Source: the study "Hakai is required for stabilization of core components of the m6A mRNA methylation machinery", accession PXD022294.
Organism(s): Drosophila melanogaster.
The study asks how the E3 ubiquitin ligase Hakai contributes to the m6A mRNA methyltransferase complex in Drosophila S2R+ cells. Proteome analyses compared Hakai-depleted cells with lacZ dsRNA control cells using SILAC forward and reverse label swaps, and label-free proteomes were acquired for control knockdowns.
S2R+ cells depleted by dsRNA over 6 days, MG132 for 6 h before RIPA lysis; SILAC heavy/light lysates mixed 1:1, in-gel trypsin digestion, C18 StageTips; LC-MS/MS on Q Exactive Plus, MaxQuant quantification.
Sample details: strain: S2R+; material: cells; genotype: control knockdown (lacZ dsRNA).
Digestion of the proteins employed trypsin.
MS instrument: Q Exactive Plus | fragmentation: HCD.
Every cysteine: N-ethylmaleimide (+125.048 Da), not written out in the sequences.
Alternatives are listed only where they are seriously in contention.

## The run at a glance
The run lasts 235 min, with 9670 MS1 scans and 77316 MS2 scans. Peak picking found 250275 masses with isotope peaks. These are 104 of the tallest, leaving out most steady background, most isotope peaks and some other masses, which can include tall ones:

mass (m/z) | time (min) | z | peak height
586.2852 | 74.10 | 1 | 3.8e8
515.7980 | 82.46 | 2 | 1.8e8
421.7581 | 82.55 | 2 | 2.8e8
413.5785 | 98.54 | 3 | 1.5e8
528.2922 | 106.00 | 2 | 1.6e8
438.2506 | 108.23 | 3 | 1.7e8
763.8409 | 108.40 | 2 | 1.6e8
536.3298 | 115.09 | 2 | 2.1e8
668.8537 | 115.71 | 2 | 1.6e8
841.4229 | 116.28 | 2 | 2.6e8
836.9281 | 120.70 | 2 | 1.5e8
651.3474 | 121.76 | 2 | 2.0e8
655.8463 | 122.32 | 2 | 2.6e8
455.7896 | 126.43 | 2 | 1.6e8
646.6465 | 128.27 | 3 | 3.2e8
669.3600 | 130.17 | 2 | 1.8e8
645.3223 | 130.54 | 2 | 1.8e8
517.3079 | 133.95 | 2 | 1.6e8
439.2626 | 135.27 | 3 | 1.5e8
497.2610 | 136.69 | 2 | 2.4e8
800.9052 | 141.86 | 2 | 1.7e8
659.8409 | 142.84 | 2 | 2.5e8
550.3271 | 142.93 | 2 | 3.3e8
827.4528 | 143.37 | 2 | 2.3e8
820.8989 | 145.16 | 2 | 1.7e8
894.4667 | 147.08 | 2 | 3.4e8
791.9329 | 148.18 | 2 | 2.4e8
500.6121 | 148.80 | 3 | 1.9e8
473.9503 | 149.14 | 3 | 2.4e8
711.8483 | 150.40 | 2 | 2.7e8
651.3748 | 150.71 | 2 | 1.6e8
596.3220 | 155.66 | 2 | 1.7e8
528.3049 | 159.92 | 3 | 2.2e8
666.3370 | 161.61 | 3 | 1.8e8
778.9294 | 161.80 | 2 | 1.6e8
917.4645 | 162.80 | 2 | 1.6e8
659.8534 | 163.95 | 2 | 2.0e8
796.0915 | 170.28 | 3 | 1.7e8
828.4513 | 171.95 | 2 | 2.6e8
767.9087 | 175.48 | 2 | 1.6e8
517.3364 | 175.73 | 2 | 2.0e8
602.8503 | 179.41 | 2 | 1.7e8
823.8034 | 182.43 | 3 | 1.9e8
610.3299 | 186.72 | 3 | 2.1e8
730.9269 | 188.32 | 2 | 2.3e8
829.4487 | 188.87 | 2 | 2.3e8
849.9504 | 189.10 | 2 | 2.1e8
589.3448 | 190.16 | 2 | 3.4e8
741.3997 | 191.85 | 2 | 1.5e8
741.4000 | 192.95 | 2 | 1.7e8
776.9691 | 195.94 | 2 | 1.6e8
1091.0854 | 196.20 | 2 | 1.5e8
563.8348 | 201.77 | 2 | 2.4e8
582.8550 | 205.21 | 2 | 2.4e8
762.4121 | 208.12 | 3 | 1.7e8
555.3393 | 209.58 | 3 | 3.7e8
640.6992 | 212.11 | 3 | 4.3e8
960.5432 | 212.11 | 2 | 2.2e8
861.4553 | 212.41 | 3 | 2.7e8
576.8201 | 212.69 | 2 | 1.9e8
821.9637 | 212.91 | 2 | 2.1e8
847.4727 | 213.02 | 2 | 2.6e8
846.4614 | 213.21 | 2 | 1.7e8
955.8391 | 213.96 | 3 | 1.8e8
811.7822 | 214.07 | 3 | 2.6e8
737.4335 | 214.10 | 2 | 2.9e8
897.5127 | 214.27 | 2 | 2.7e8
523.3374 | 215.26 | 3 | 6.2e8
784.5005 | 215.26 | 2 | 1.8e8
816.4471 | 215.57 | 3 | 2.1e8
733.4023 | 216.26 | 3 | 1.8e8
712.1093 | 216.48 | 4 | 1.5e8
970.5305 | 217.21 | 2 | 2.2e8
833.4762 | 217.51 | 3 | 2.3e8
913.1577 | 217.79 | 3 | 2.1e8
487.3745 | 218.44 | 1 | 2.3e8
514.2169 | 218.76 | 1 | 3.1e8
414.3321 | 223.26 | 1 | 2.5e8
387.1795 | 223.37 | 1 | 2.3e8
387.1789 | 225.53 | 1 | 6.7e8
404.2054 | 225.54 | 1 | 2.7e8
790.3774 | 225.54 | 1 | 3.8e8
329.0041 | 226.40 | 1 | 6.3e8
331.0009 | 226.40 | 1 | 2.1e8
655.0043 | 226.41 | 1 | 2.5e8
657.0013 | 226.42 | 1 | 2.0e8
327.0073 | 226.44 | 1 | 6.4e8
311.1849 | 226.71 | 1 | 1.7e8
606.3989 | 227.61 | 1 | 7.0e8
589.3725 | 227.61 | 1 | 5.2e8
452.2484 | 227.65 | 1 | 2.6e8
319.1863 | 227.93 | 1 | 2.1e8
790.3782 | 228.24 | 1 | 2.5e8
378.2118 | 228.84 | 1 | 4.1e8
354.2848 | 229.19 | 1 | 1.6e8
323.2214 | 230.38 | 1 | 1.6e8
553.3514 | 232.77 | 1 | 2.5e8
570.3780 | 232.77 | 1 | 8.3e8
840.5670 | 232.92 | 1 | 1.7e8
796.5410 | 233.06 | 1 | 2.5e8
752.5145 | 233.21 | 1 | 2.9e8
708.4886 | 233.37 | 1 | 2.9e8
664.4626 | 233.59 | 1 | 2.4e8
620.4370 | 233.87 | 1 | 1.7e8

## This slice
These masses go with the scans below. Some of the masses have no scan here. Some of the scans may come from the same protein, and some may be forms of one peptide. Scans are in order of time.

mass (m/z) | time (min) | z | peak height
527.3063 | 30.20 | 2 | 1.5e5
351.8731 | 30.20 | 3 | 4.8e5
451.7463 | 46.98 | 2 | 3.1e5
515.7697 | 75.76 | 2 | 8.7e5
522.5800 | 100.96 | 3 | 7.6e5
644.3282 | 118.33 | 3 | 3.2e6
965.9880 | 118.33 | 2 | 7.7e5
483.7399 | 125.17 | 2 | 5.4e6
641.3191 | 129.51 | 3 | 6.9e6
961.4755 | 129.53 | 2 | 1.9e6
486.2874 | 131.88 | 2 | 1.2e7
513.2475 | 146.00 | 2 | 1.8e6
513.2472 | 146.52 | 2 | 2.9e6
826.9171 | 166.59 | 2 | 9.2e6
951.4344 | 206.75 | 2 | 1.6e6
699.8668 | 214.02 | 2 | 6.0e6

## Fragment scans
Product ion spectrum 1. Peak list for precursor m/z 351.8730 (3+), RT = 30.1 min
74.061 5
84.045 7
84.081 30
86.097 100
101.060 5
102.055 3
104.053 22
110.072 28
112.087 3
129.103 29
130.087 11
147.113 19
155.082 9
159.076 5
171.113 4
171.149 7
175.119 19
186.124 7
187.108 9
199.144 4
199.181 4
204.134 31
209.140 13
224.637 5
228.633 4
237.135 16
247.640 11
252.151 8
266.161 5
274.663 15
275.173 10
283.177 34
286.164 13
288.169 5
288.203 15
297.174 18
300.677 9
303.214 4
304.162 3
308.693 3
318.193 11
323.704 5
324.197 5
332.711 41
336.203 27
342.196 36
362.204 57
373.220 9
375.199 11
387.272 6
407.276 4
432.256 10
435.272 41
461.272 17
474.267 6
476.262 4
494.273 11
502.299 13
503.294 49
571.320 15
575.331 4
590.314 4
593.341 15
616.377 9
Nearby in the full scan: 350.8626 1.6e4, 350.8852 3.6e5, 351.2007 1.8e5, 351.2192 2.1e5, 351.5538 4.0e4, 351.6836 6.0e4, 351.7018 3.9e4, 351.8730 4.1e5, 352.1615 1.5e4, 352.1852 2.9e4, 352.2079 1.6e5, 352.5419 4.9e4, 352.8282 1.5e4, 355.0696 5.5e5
Candidate: HKLDVVSAGK
Probability correct: 0.99
Matched peaks: immonium L/I = 86.097, y4 = 362.204, y2 = 204.134, immonium K-NH3 = 84.081, y1-H2O = 129.103, immonium H = 110.072, y1 = 147.113, b5 2+ = 297.174, y5 = 461.272, b5 = 593.341, b4 = 494.273, b4 2+ = 247.640, y1-NH3 = 130.087, y3 = 275.173, y2-NH3 = 187.108, y2-H2O = 186.124, y1 2+ = 74.061, b5-H2O 2+ = 288.169, b2 = 266.161, b5-H2O = 575.331, b4-H2O = 476.262
Likely also present: HVVVIAERK [z=3] - b2 = 237.135, y2 = 303.214, b3 = 336.203, y3 = 432.256, b4 = 435.272, y4 = 503.294, y5 = 616.377

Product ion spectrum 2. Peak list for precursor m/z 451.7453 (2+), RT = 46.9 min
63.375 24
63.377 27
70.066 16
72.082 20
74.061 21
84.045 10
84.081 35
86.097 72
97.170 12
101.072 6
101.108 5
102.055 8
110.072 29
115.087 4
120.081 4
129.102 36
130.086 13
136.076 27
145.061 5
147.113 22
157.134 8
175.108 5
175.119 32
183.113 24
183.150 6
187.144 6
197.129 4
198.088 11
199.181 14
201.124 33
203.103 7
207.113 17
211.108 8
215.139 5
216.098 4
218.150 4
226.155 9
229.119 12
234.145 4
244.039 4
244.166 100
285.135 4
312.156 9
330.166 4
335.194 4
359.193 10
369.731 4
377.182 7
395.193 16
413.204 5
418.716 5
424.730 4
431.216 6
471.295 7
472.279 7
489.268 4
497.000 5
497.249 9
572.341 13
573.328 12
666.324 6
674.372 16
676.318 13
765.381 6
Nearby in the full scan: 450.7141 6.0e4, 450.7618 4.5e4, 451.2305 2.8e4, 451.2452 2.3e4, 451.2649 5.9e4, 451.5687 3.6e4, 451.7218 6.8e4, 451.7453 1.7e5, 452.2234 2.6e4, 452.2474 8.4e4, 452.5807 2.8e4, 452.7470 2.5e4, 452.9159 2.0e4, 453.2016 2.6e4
Candidate: EVTTIDPK
Probability correct: 0.99
Matched peaks: y2 = 244.166, immonium L/I = 86.097, y1-H2O = 129.102, immonium K-NH3 = 84.081, a2 = 201.124, y1 = 147.113, immonium T = 74.061, immonium V = 72.082, y6 = 674.372, immonium P = 70.066, y1-NH3 = 130.086, b2 = 229.119, y5 = 573.328, y3 = 359.193, immonium E-H2O = 84.045, y2-H2O = 226.155, b3-H2O = 312.156, a1 = 102.055, b2-H2O = 211.108, internal TT = 203.103, y4 = 472.279, internal TI-CO = 187.144, b4 = 431.216, internal TT-CO = 175.108, b4-H2O = 413.204, immonium K = 101.108, internal TI = 215.139, b3 = 330.166, internal TI-H2O = 197.129

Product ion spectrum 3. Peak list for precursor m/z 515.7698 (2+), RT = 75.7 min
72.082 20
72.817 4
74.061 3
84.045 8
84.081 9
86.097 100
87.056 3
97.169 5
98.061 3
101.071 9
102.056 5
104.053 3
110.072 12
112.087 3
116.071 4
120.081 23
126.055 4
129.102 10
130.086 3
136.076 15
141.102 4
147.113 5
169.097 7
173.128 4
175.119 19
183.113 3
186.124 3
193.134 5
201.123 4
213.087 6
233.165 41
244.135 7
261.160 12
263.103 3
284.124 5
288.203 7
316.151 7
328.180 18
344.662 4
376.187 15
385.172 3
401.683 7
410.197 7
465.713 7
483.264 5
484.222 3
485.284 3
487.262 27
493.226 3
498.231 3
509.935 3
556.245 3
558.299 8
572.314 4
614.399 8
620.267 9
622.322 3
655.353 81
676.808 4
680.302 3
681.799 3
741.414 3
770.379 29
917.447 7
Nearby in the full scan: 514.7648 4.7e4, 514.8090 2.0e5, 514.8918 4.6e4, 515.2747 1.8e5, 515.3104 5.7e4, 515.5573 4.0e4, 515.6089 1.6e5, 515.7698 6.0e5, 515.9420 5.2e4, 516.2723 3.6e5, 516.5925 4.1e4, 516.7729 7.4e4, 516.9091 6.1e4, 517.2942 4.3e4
Candidate: IFDPAPAGSR
Probability correct: 0.99
Matched peaks: immonium L/I = 86.097, y7 = 655.353, a2 = 233.165, y8 = 770.379, y5 = 487.262, immonium F = 120.081, y1 = 175.119, y7 2+ = 328.180, b3 = 376.187, b2 = 261.160, y6 = 558.299, internal PA = 169.097, y5 2+ = 244.135, y9 = 917.447, internal DP = 213.087, internal DPA = 284.124, internal PA-CO = 141.102, internal FD = 263.103, immonium R-NH3 = 112.087

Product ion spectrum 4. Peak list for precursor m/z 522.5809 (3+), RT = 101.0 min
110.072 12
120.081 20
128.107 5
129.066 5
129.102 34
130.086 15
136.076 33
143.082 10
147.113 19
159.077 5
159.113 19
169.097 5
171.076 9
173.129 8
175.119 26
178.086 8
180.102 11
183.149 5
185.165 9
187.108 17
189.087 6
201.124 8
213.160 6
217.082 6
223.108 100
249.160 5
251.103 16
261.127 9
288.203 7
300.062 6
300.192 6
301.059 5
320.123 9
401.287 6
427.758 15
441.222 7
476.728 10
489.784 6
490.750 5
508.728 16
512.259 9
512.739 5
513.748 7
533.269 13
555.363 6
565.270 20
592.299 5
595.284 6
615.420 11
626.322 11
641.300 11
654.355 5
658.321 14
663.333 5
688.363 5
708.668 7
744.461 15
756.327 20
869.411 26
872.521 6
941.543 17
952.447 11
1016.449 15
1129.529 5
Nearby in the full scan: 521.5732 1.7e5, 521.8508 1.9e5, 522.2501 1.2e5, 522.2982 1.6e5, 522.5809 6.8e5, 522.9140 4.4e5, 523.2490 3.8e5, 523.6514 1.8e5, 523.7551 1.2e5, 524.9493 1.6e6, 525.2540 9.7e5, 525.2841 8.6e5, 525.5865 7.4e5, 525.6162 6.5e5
Candidate: SYSVIM(ox)LDEAHER
Probability correct: 0.99
Matched peaks: a2 = 223.108, immonium Y = 136.076, y1 = 175.119, y7 = 869.411, y6 = 756.327, y9 2+ = 565.270, internal SV-CO = 159.113, internal SV = 187.108, b2 = 251.103, y8 2+ = 508.728, y8 = 1016.449, y11 2+ = 658.321, y9-CH4SO 2+ = 533.269, immonium H = 110.072, y11-CH4SO 2+ = 626.322, y8-CH4SO = 952.447, y5 = 641.300, y8-CH4SO 2+ = 476.728, y4 = 512.259, b3-H2O = 320.123, internal VI-CO = 185.165, internal IM(ox) = 261.127, y3 = 441.222, internal VI = 213.160, internal SVI = 300.192, y9 = 1129.529, internal SV-H2O = 169.097

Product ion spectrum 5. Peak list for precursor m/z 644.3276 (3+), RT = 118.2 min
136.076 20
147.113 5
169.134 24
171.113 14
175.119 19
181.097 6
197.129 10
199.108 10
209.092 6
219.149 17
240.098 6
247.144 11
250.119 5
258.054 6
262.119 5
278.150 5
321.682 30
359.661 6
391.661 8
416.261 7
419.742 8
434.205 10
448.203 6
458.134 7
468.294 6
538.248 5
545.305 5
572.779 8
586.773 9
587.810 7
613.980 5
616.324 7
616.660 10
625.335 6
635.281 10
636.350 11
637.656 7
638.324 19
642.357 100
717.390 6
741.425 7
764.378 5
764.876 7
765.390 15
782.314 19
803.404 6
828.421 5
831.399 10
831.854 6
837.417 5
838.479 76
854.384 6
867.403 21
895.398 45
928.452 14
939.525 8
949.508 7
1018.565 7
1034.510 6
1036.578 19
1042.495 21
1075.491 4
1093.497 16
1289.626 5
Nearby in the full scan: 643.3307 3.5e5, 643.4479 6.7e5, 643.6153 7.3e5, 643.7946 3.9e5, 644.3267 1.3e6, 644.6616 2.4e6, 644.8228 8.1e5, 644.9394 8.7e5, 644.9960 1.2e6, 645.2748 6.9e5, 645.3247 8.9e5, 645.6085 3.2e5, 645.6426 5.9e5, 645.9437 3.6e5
Candidate: AYRDEM(ox)LPTPVPEIQR
Probability correct: 0.99
Matched peaks: y5 = 642.357, y7 = 838.479, b7 = 895.398, y5 2+ = 321.682, internal PV-CO = 169.134, a7 = 867.403, immonium Y = 136.076, y1 = 175.119, parent-H2O 3+ = 638.324, b6 = 782.314, y9 = 1036.578, b9 = 1093.497, b8-CH4SO = 928.452, internal PT-CO = 171.113, internal PV = 197.129, internal PT = 199.108, b5 = 635.281, b7-CH4SO = 831.399, b10-H2O 2+ = 586.773, y7 2+ = 419.742, y8 = 939.525, b6 2+ = 391.661, y6 = 741.425, y3 = 416.261, y9-H2O = 1018.565, internal PT-H2O = 181.097, y5-NH3 = 625.335, b7 2+ = 448.203, b9-H2O 2+ = 538.248, y4 = 545.305, b11 = 1289.626, b9-H2O = 1075.491

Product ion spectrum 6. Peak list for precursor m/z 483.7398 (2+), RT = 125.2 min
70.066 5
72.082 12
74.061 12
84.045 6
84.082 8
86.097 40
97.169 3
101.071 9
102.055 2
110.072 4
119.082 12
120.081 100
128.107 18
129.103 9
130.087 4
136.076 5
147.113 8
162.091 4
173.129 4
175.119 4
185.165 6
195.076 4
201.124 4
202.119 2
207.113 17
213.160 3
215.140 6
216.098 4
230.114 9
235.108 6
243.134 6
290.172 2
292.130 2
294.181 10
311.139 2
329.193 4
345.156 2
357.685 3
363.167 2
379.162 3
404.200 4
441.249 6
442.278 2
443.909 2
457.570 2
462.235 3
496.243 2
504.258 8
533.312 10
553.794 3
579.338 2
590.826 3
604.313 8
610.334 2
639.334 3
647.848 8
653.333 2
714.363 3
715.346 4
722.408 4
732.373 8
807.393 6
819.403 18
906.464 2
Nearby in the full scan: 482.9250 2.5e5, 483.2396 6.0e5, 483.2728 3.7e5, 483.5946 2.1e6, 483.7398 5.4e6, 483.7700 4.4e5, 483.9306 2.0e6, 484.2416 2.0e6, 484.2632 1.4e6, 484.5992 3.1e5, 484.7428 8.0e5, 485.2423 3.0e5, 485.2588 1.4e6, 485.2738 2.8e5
Candidate: FSQYFFK
Probability correct: 0.99
Matched peaks: immonium F = 120.081, y6 = 819.403, a2 = 207.113, y2 = 294.181, y1-H2O = 129.103, immonium Q = 101.071, y1 = 147.113, immonium K-NH3 = 84.082, y5 = 732.373, y4 = 604.313, immonium Q-NH3 = 84.045, y3 = 441.249, b2 = 235.108, immonium Y = 136.076, y5-NH3 = 715.346, y1-NH3 = 130.087, internal SQ = 216.098, internal SQY = 379.162, internal YF = 311.139, internal QY = 292.130, b3-H2O = 345.156, b3 = 363.167

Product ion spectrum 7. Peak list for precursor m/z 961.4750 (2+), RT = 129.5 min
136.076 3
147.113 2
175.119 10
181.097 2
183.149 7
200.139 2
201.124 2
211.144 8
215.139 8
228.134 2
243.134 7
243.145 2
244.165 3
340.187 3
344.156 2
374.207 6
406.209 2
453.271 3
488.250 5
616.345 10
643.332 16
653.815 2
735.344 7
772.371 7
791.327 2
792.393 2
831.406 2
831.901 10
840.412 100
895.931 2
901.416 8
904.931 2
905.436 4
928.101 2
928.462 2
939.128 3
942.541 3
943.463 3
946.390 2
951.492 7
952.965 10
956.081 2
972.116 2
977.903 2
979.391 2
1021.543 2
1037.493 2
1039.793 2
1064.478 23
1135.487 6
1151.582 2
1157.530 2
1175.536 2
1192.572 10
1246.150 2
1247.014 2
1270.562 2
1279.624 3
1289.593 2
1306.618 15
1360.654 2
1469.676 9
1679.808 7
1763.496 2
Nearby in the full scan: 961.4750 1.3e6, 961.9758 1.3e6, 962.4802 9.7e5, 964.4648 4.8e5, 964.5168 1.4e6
Candidate: LEPLYNKYEEPNAWR
Probability correct: 0.99
Matched peaks: y13 2+ = 840.412, y8 = 1064.478, y5 = 643.332, y10 = 1306.618, y9 = 1192.572, y13-NH3 2+ = 831.901, internal PLYNK = 616.345, parent-NH3 2+ = 952.965, y1 = 175.119, y11 = 1469.676, internal PL = 211.144, y7 = 901.416, a2 = 215.139, b2 = 243.134, y6 = 772.371, internal PL-CO = 183.149, y13 = 1679.808, y11 2+ = 735.344, internal PLY = 374.207, internal PLYN = 488.250, y14 2+ iso1 = 905.436, b3 = 340.187, b4 = 453.271, b10 = 1279.624, immonium Y = 136.076, y14-H2O 2+ = 895.931, y13-H2O 2+ = 831.406, y10-NH3 = 1289.593, internal YNK = 406.209, y14 2+ = 904.931, y10 2+ = 653.815, b8 = 1021.543, y9-NH3 = 1175.536, internal NK = 243.145

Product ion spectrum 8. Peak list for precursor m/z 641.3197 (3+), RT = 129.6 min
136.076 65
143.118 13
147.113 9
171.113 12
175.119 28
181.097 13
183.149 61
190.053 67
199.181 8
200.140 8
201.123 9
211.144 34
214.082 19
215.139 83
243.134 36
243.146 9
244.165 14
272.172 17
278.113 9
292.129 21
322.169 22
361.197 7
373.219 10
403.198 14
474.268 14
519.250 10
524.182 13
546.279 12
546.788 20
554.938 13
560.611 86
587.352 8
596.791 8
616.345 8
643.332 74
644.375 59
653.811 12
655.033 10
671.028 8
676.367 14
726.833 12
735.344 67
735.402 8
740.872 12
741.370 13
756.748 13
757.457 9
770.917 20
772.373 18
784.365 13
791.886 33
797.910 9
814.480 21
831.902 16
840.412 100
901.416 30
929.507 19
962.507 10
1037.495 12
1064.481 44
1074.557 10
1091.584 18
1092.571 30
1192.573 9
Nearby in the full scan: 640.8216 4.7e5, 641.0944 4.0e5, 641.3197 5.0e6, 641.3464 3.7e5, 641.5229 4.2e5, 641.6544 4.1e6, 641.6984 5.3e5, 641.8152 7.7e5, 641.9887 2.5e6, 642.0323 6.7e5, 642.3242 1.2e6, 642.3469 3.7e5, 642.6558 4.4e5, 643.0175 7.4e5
Same neutral mass as scan 7, at another charge and at about the same time. Recurring here: scan 7's y5, y6, y7, y8, y9, y10 2+, y11 2+ and y13 2+.
Candidate: LEPLYNKYEEPNAWR
Probability correct: 0.99
Matched peaks: y13 2+ = 840.412, y13 3+ = 560.611, a2 = 215.139, y5 = 643.332, y11 2+ = 735.344, immonium Y = 136.076, internal PL-CO = 183.149, y8 = 1064.481, b2 = 243.134, internal PL = 211.144, y12 2+ = 791.886, y7 = 901.416, y1 = 175.119, y5 2+ = 322.169, y6 = 772.373, y13-NH3 2+ = 831.902, y4 = 546.279, y11-NH3 2+ = 726.833, y10 2+ = 653.811, internal YN = 278.113, y9 = 1192.573, internal NK = 243.146, y9 2+ = 596.791, internal PLYNK = 616.345, y2 = 361.197

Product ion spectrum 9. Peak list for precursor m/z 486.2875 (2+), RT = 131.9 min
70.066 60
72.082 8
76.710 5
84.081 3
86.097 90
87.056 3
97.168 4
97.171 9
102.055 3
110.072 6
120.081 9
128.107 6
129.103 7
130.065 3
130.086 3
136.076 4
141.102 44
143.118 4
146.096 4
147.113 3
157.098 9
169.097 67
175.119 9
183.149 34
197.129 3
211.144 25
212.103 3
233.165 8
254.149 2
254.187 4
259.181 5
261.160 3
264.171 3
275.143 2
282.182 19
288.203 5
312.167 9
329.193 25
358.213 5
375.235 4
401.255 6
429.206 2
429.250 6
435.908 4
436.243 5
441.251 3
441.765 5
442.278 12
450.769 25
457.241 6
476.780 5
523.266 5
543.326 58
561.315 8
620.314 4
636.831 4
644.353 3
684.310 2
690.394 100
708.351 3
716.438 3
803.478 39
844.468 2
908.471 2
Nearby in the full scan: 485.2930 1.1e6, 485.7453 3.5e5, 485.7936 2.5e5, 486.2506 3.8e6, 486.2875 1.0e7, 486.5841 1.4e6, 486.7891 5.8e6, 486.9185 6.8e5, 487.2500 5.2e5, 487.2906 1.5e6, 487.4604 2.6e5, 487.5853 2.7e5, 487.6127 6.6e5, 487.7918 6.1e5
Candidate: APIFTIPGR
Probability correct: 0.99
Matched peaks: y6 = 690.394, immonium L/I = 86.097, b2 = 169.097, immonium P = 70.066, y5 = 543.326, a2 = 141.102, y7 = 803.478, internal PI-CO = 183.149, y8 2+ = 450.769, y3 = 329.193, internal PI = 211.144, b3 = 282.182, y4 = 442.278, immonium F = 120.081, y3-NH3 = 312.167, y1 = 175.119, internal IF-CO = 233.165, b4 = 429.250, a4 = 401.255, internal PIF = 358.213, y8-H2O 2+ = 441.765, a3 = 254.187, b3-H2O = 264.171, internal IF = 261.160
Likely also present: SPNLHSLM(ox)WSIR [z=3] - y2 = 288.203, y3 = 375.235, y4 = 561.315, y5 = 708.351, y7 = 908.471

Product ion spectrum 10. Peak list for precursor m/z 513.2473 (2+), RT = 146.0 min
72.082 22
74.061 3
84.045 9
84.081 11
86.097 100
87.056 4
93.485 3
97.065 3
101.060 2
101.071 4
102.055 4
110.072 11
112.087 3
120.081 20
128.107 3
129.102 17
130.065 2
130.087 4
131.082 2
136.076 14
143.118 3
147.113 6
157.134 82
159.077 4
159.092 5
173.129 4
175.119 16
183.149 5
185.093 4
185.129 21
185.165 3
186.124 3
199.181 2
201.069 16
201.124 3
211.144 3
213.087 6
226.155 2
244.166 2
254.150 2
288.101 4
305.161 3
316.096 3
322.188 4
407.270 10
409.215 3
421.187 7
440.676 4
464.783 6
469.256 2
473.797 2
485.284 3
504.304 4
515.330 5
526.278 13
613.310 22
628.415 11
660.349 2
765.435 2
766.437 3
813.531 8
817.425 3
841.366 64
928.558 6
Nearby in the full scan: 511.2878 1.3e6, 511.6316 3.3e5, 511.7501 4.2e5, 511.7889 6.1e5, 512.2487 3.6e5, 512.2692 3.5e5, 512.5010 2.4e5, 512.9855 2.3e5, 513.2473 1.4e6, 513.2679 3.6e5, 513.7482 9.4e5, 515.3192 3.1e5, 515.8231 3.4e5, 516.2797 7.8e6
Candidate: AICSGFFR
Probability correct: 0.99
Matched peaks: immonium L/I = 86.097, a2 = 157.134, y6 = 841.366, y5 = 613.310, b2 = 185.129, immonium F = 120.081, y1 = 175.119, y4 = 526.278, y6 2+ = 421.187, internal CS-CO = 288.101, y2 = 322.188, immonium R-NH3 = 112.087, internal CS = 316.096, y2-NH3 = 305.161, y3 = 469.256

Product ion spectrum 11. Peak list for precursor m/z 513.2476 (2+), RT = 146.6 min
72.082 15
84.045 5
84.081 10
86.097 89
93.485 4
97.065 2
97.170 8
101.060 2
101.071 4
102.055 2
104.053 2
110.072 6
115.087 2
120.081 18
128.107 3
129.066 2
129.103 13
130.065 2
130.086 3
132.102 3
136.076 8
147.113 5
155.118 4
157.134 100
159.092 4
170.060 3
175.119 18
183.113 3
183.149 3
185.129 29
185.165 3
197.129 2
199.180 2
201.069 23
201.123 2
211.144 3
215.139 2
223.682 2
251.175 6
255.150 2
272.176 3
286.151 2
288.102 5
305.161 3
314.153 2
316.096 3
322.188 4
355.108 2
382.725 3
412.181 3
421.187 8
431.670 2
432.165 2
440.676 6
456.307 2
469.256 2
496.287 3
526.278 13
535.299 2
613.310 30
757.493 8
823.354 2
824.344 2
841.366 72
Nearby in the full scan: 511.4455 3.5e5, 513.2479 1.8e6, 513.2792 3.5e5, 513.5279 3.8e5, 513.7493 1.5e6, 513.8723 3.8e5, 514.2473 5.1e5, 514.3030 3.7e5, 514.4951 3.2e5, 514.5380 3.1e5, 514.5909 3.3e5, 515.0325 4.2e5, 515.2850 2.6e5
Same precursor as scan 10. The peaks in common include scan 10's b2, y1, y2, y3, y4, y5, y6 and y6 2+.
Candidate: AICSGFFR
Probability correct: 0.99
Matched peaks: a2 = 157.134, immonium L/I = 86.097, y6 = 841.366, y5 = 613.310, b2 = 185.129, y1 = 175.119, immonium F = 120.081, y4 = 526.278, y6 2+ = 421.187, internal CS-CO = 288.102, y2 = 322.188, y6-H2O 2+ = 412.181, internal CS = 316.096, y2-NH3 = 305.161, y6-H2O = 823.354, y6-NH3 = 824.344, y3 = 469.256

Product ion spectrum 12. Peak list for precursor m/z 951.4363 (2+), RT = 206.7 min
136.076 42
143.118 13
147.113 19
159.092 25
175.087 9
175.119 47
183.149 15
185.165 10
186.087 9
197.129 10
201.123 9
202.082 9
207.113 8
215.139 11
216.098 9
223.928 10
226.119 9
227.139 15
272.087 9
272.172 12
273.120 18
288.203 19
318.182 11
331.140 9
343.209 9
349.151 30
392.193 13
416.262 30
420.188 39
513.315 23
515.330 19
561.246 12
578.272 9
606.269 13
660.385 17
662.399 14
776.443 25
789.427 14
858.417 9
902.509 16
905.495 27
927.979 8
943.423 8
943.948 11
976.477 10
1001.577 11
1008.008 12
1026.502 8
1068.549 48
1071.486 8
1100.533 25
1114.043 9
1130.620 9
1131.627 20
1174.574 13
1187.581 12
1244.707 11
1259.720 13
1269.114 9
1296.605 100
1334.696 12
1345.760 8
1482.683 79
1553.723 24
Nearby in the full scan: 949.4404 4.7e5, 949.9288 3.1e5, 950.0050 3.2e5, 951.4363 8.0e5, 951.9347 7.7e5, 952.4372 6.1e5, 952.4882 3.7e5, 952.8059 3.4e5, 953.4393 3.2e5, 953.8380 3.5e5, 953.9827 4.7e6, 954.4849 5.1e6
Candidate: FSNAWCYENFVQIR
Probability correct: 0.99
Matched peaks: y9 = 1296.605, y10 = 1482.683, y8 = 1068.549, y1 = 175.119, immonium Y = 136.076, b4 = 420.188, b3 = 349.151, y3 = 416.262, immonium W = 159.092, y6 = 776.443, y11 = 1553.723, y2 = 288.203, y4 = 515.330, internal SNA = 273.120, y5 = 662.399, a4 = 392.193, b5 = 606.269, b3-H2O = 331.140, a5 = 578.272, internal NA = 186.087, internal SN = 202.082, a2 = 207.113

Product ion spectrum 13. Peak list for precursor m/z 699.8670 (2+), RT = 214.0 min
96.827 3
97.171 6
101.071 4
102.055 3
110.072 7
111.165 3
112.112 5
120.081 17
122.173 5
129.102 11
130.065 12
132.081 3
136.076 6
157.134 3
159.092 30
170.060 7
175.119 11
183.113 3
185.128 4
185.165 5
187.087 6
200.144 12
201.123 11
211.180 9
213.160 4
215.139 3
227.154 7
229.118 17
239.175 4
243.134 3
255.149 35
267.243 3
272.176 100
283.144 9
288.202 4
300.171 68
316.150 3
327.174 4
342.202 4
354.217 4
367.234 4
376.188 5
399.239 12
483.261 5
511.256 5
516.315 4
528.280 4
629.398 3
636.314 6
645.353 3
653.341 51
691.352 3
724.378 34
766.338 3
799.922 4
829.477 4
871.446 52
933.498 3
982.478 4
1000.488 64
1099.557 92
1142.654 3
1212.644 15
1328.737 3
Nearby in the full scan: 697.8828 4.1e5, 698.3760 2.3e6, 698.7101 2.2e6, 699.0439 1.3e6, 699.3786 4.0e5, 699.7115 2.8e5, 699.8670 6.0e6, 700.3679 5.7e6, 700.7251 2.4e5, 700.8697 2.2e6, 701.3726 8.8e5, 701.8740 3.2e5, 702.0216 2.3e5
Candidate: WLVEFAPSFFR
Probability correct: 0.99
Matched peaks: a2 = 272.176, y9 = 1099.557, b2 = 300.171, y8 = 1000.488, y7 = 871.446, y5 = 653.341, y6 = 724.378, immonium W = 159.092, internal VE = 229.118, immonium F = 120.081, y10 = 1212.644, b3 = 399.239, y1 = 175.119, internal VE-CO = 201.123, y5-NH3 = 636.314, internal LV-CO = 185.165, internal VEF = 376.188, internal LV = 213.160, y8-H2O = 982.478, b4 = 528.280, internal LVE = 342.202, y5 2+ = 327.174, immonium E = 102.055, parent-NH3 2+ = 691.352

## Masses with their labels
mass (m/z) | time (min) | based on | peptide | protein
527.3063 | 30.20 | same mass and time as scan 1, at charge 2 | HKLDVVSAGK | pea
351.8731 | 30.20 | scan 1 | HKLDVVSAGK | pea
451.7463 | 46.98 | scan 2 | EVTTIDPK | pea
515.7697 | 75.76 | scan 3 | IFDPAPAGSR | pea
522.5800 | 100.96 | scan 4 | SYSVIM(ox)LDEAHER | pea
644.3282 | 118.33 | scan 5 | AYRDEM(ox)LPTPVPEIQR | pea
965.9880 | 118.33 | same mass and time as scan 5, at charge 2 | AYRDEM(ox)LPTPVPEIQR | pea
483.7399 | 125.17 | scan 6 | FSQYFFK | pea
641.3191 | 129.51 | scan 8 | LEPLYNKYEEPNAWR | pea
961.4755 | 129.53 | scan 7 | LEPLYNKYEEPNAWR | pea
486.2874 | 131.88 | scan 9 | APIFTIPGR | pea
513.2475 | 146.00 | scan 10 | AICSGFFR | pea
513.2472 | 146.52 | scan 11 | AICSGFFR | pea
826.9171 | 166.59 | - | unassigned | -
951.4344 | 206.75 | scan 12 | FSNAWCYENFVQIR | pea
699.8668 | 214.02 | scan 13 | WLVEFAPSFFR | pea

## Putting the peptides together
- Scans 1, 2, 3, 4, 5, 6, 7, 8, 9, 10, 11, 12 and 13: 11 peptides of ATP-dependent RNA helicase DHX8 (pea, A1Z9L3). These scans cover residues 699-711, 746-761, 845-854, 928-943, 1078-1091, 1110-1119, 1127-1134, 1185-1203 and 1219-1233 of its 1242 residues.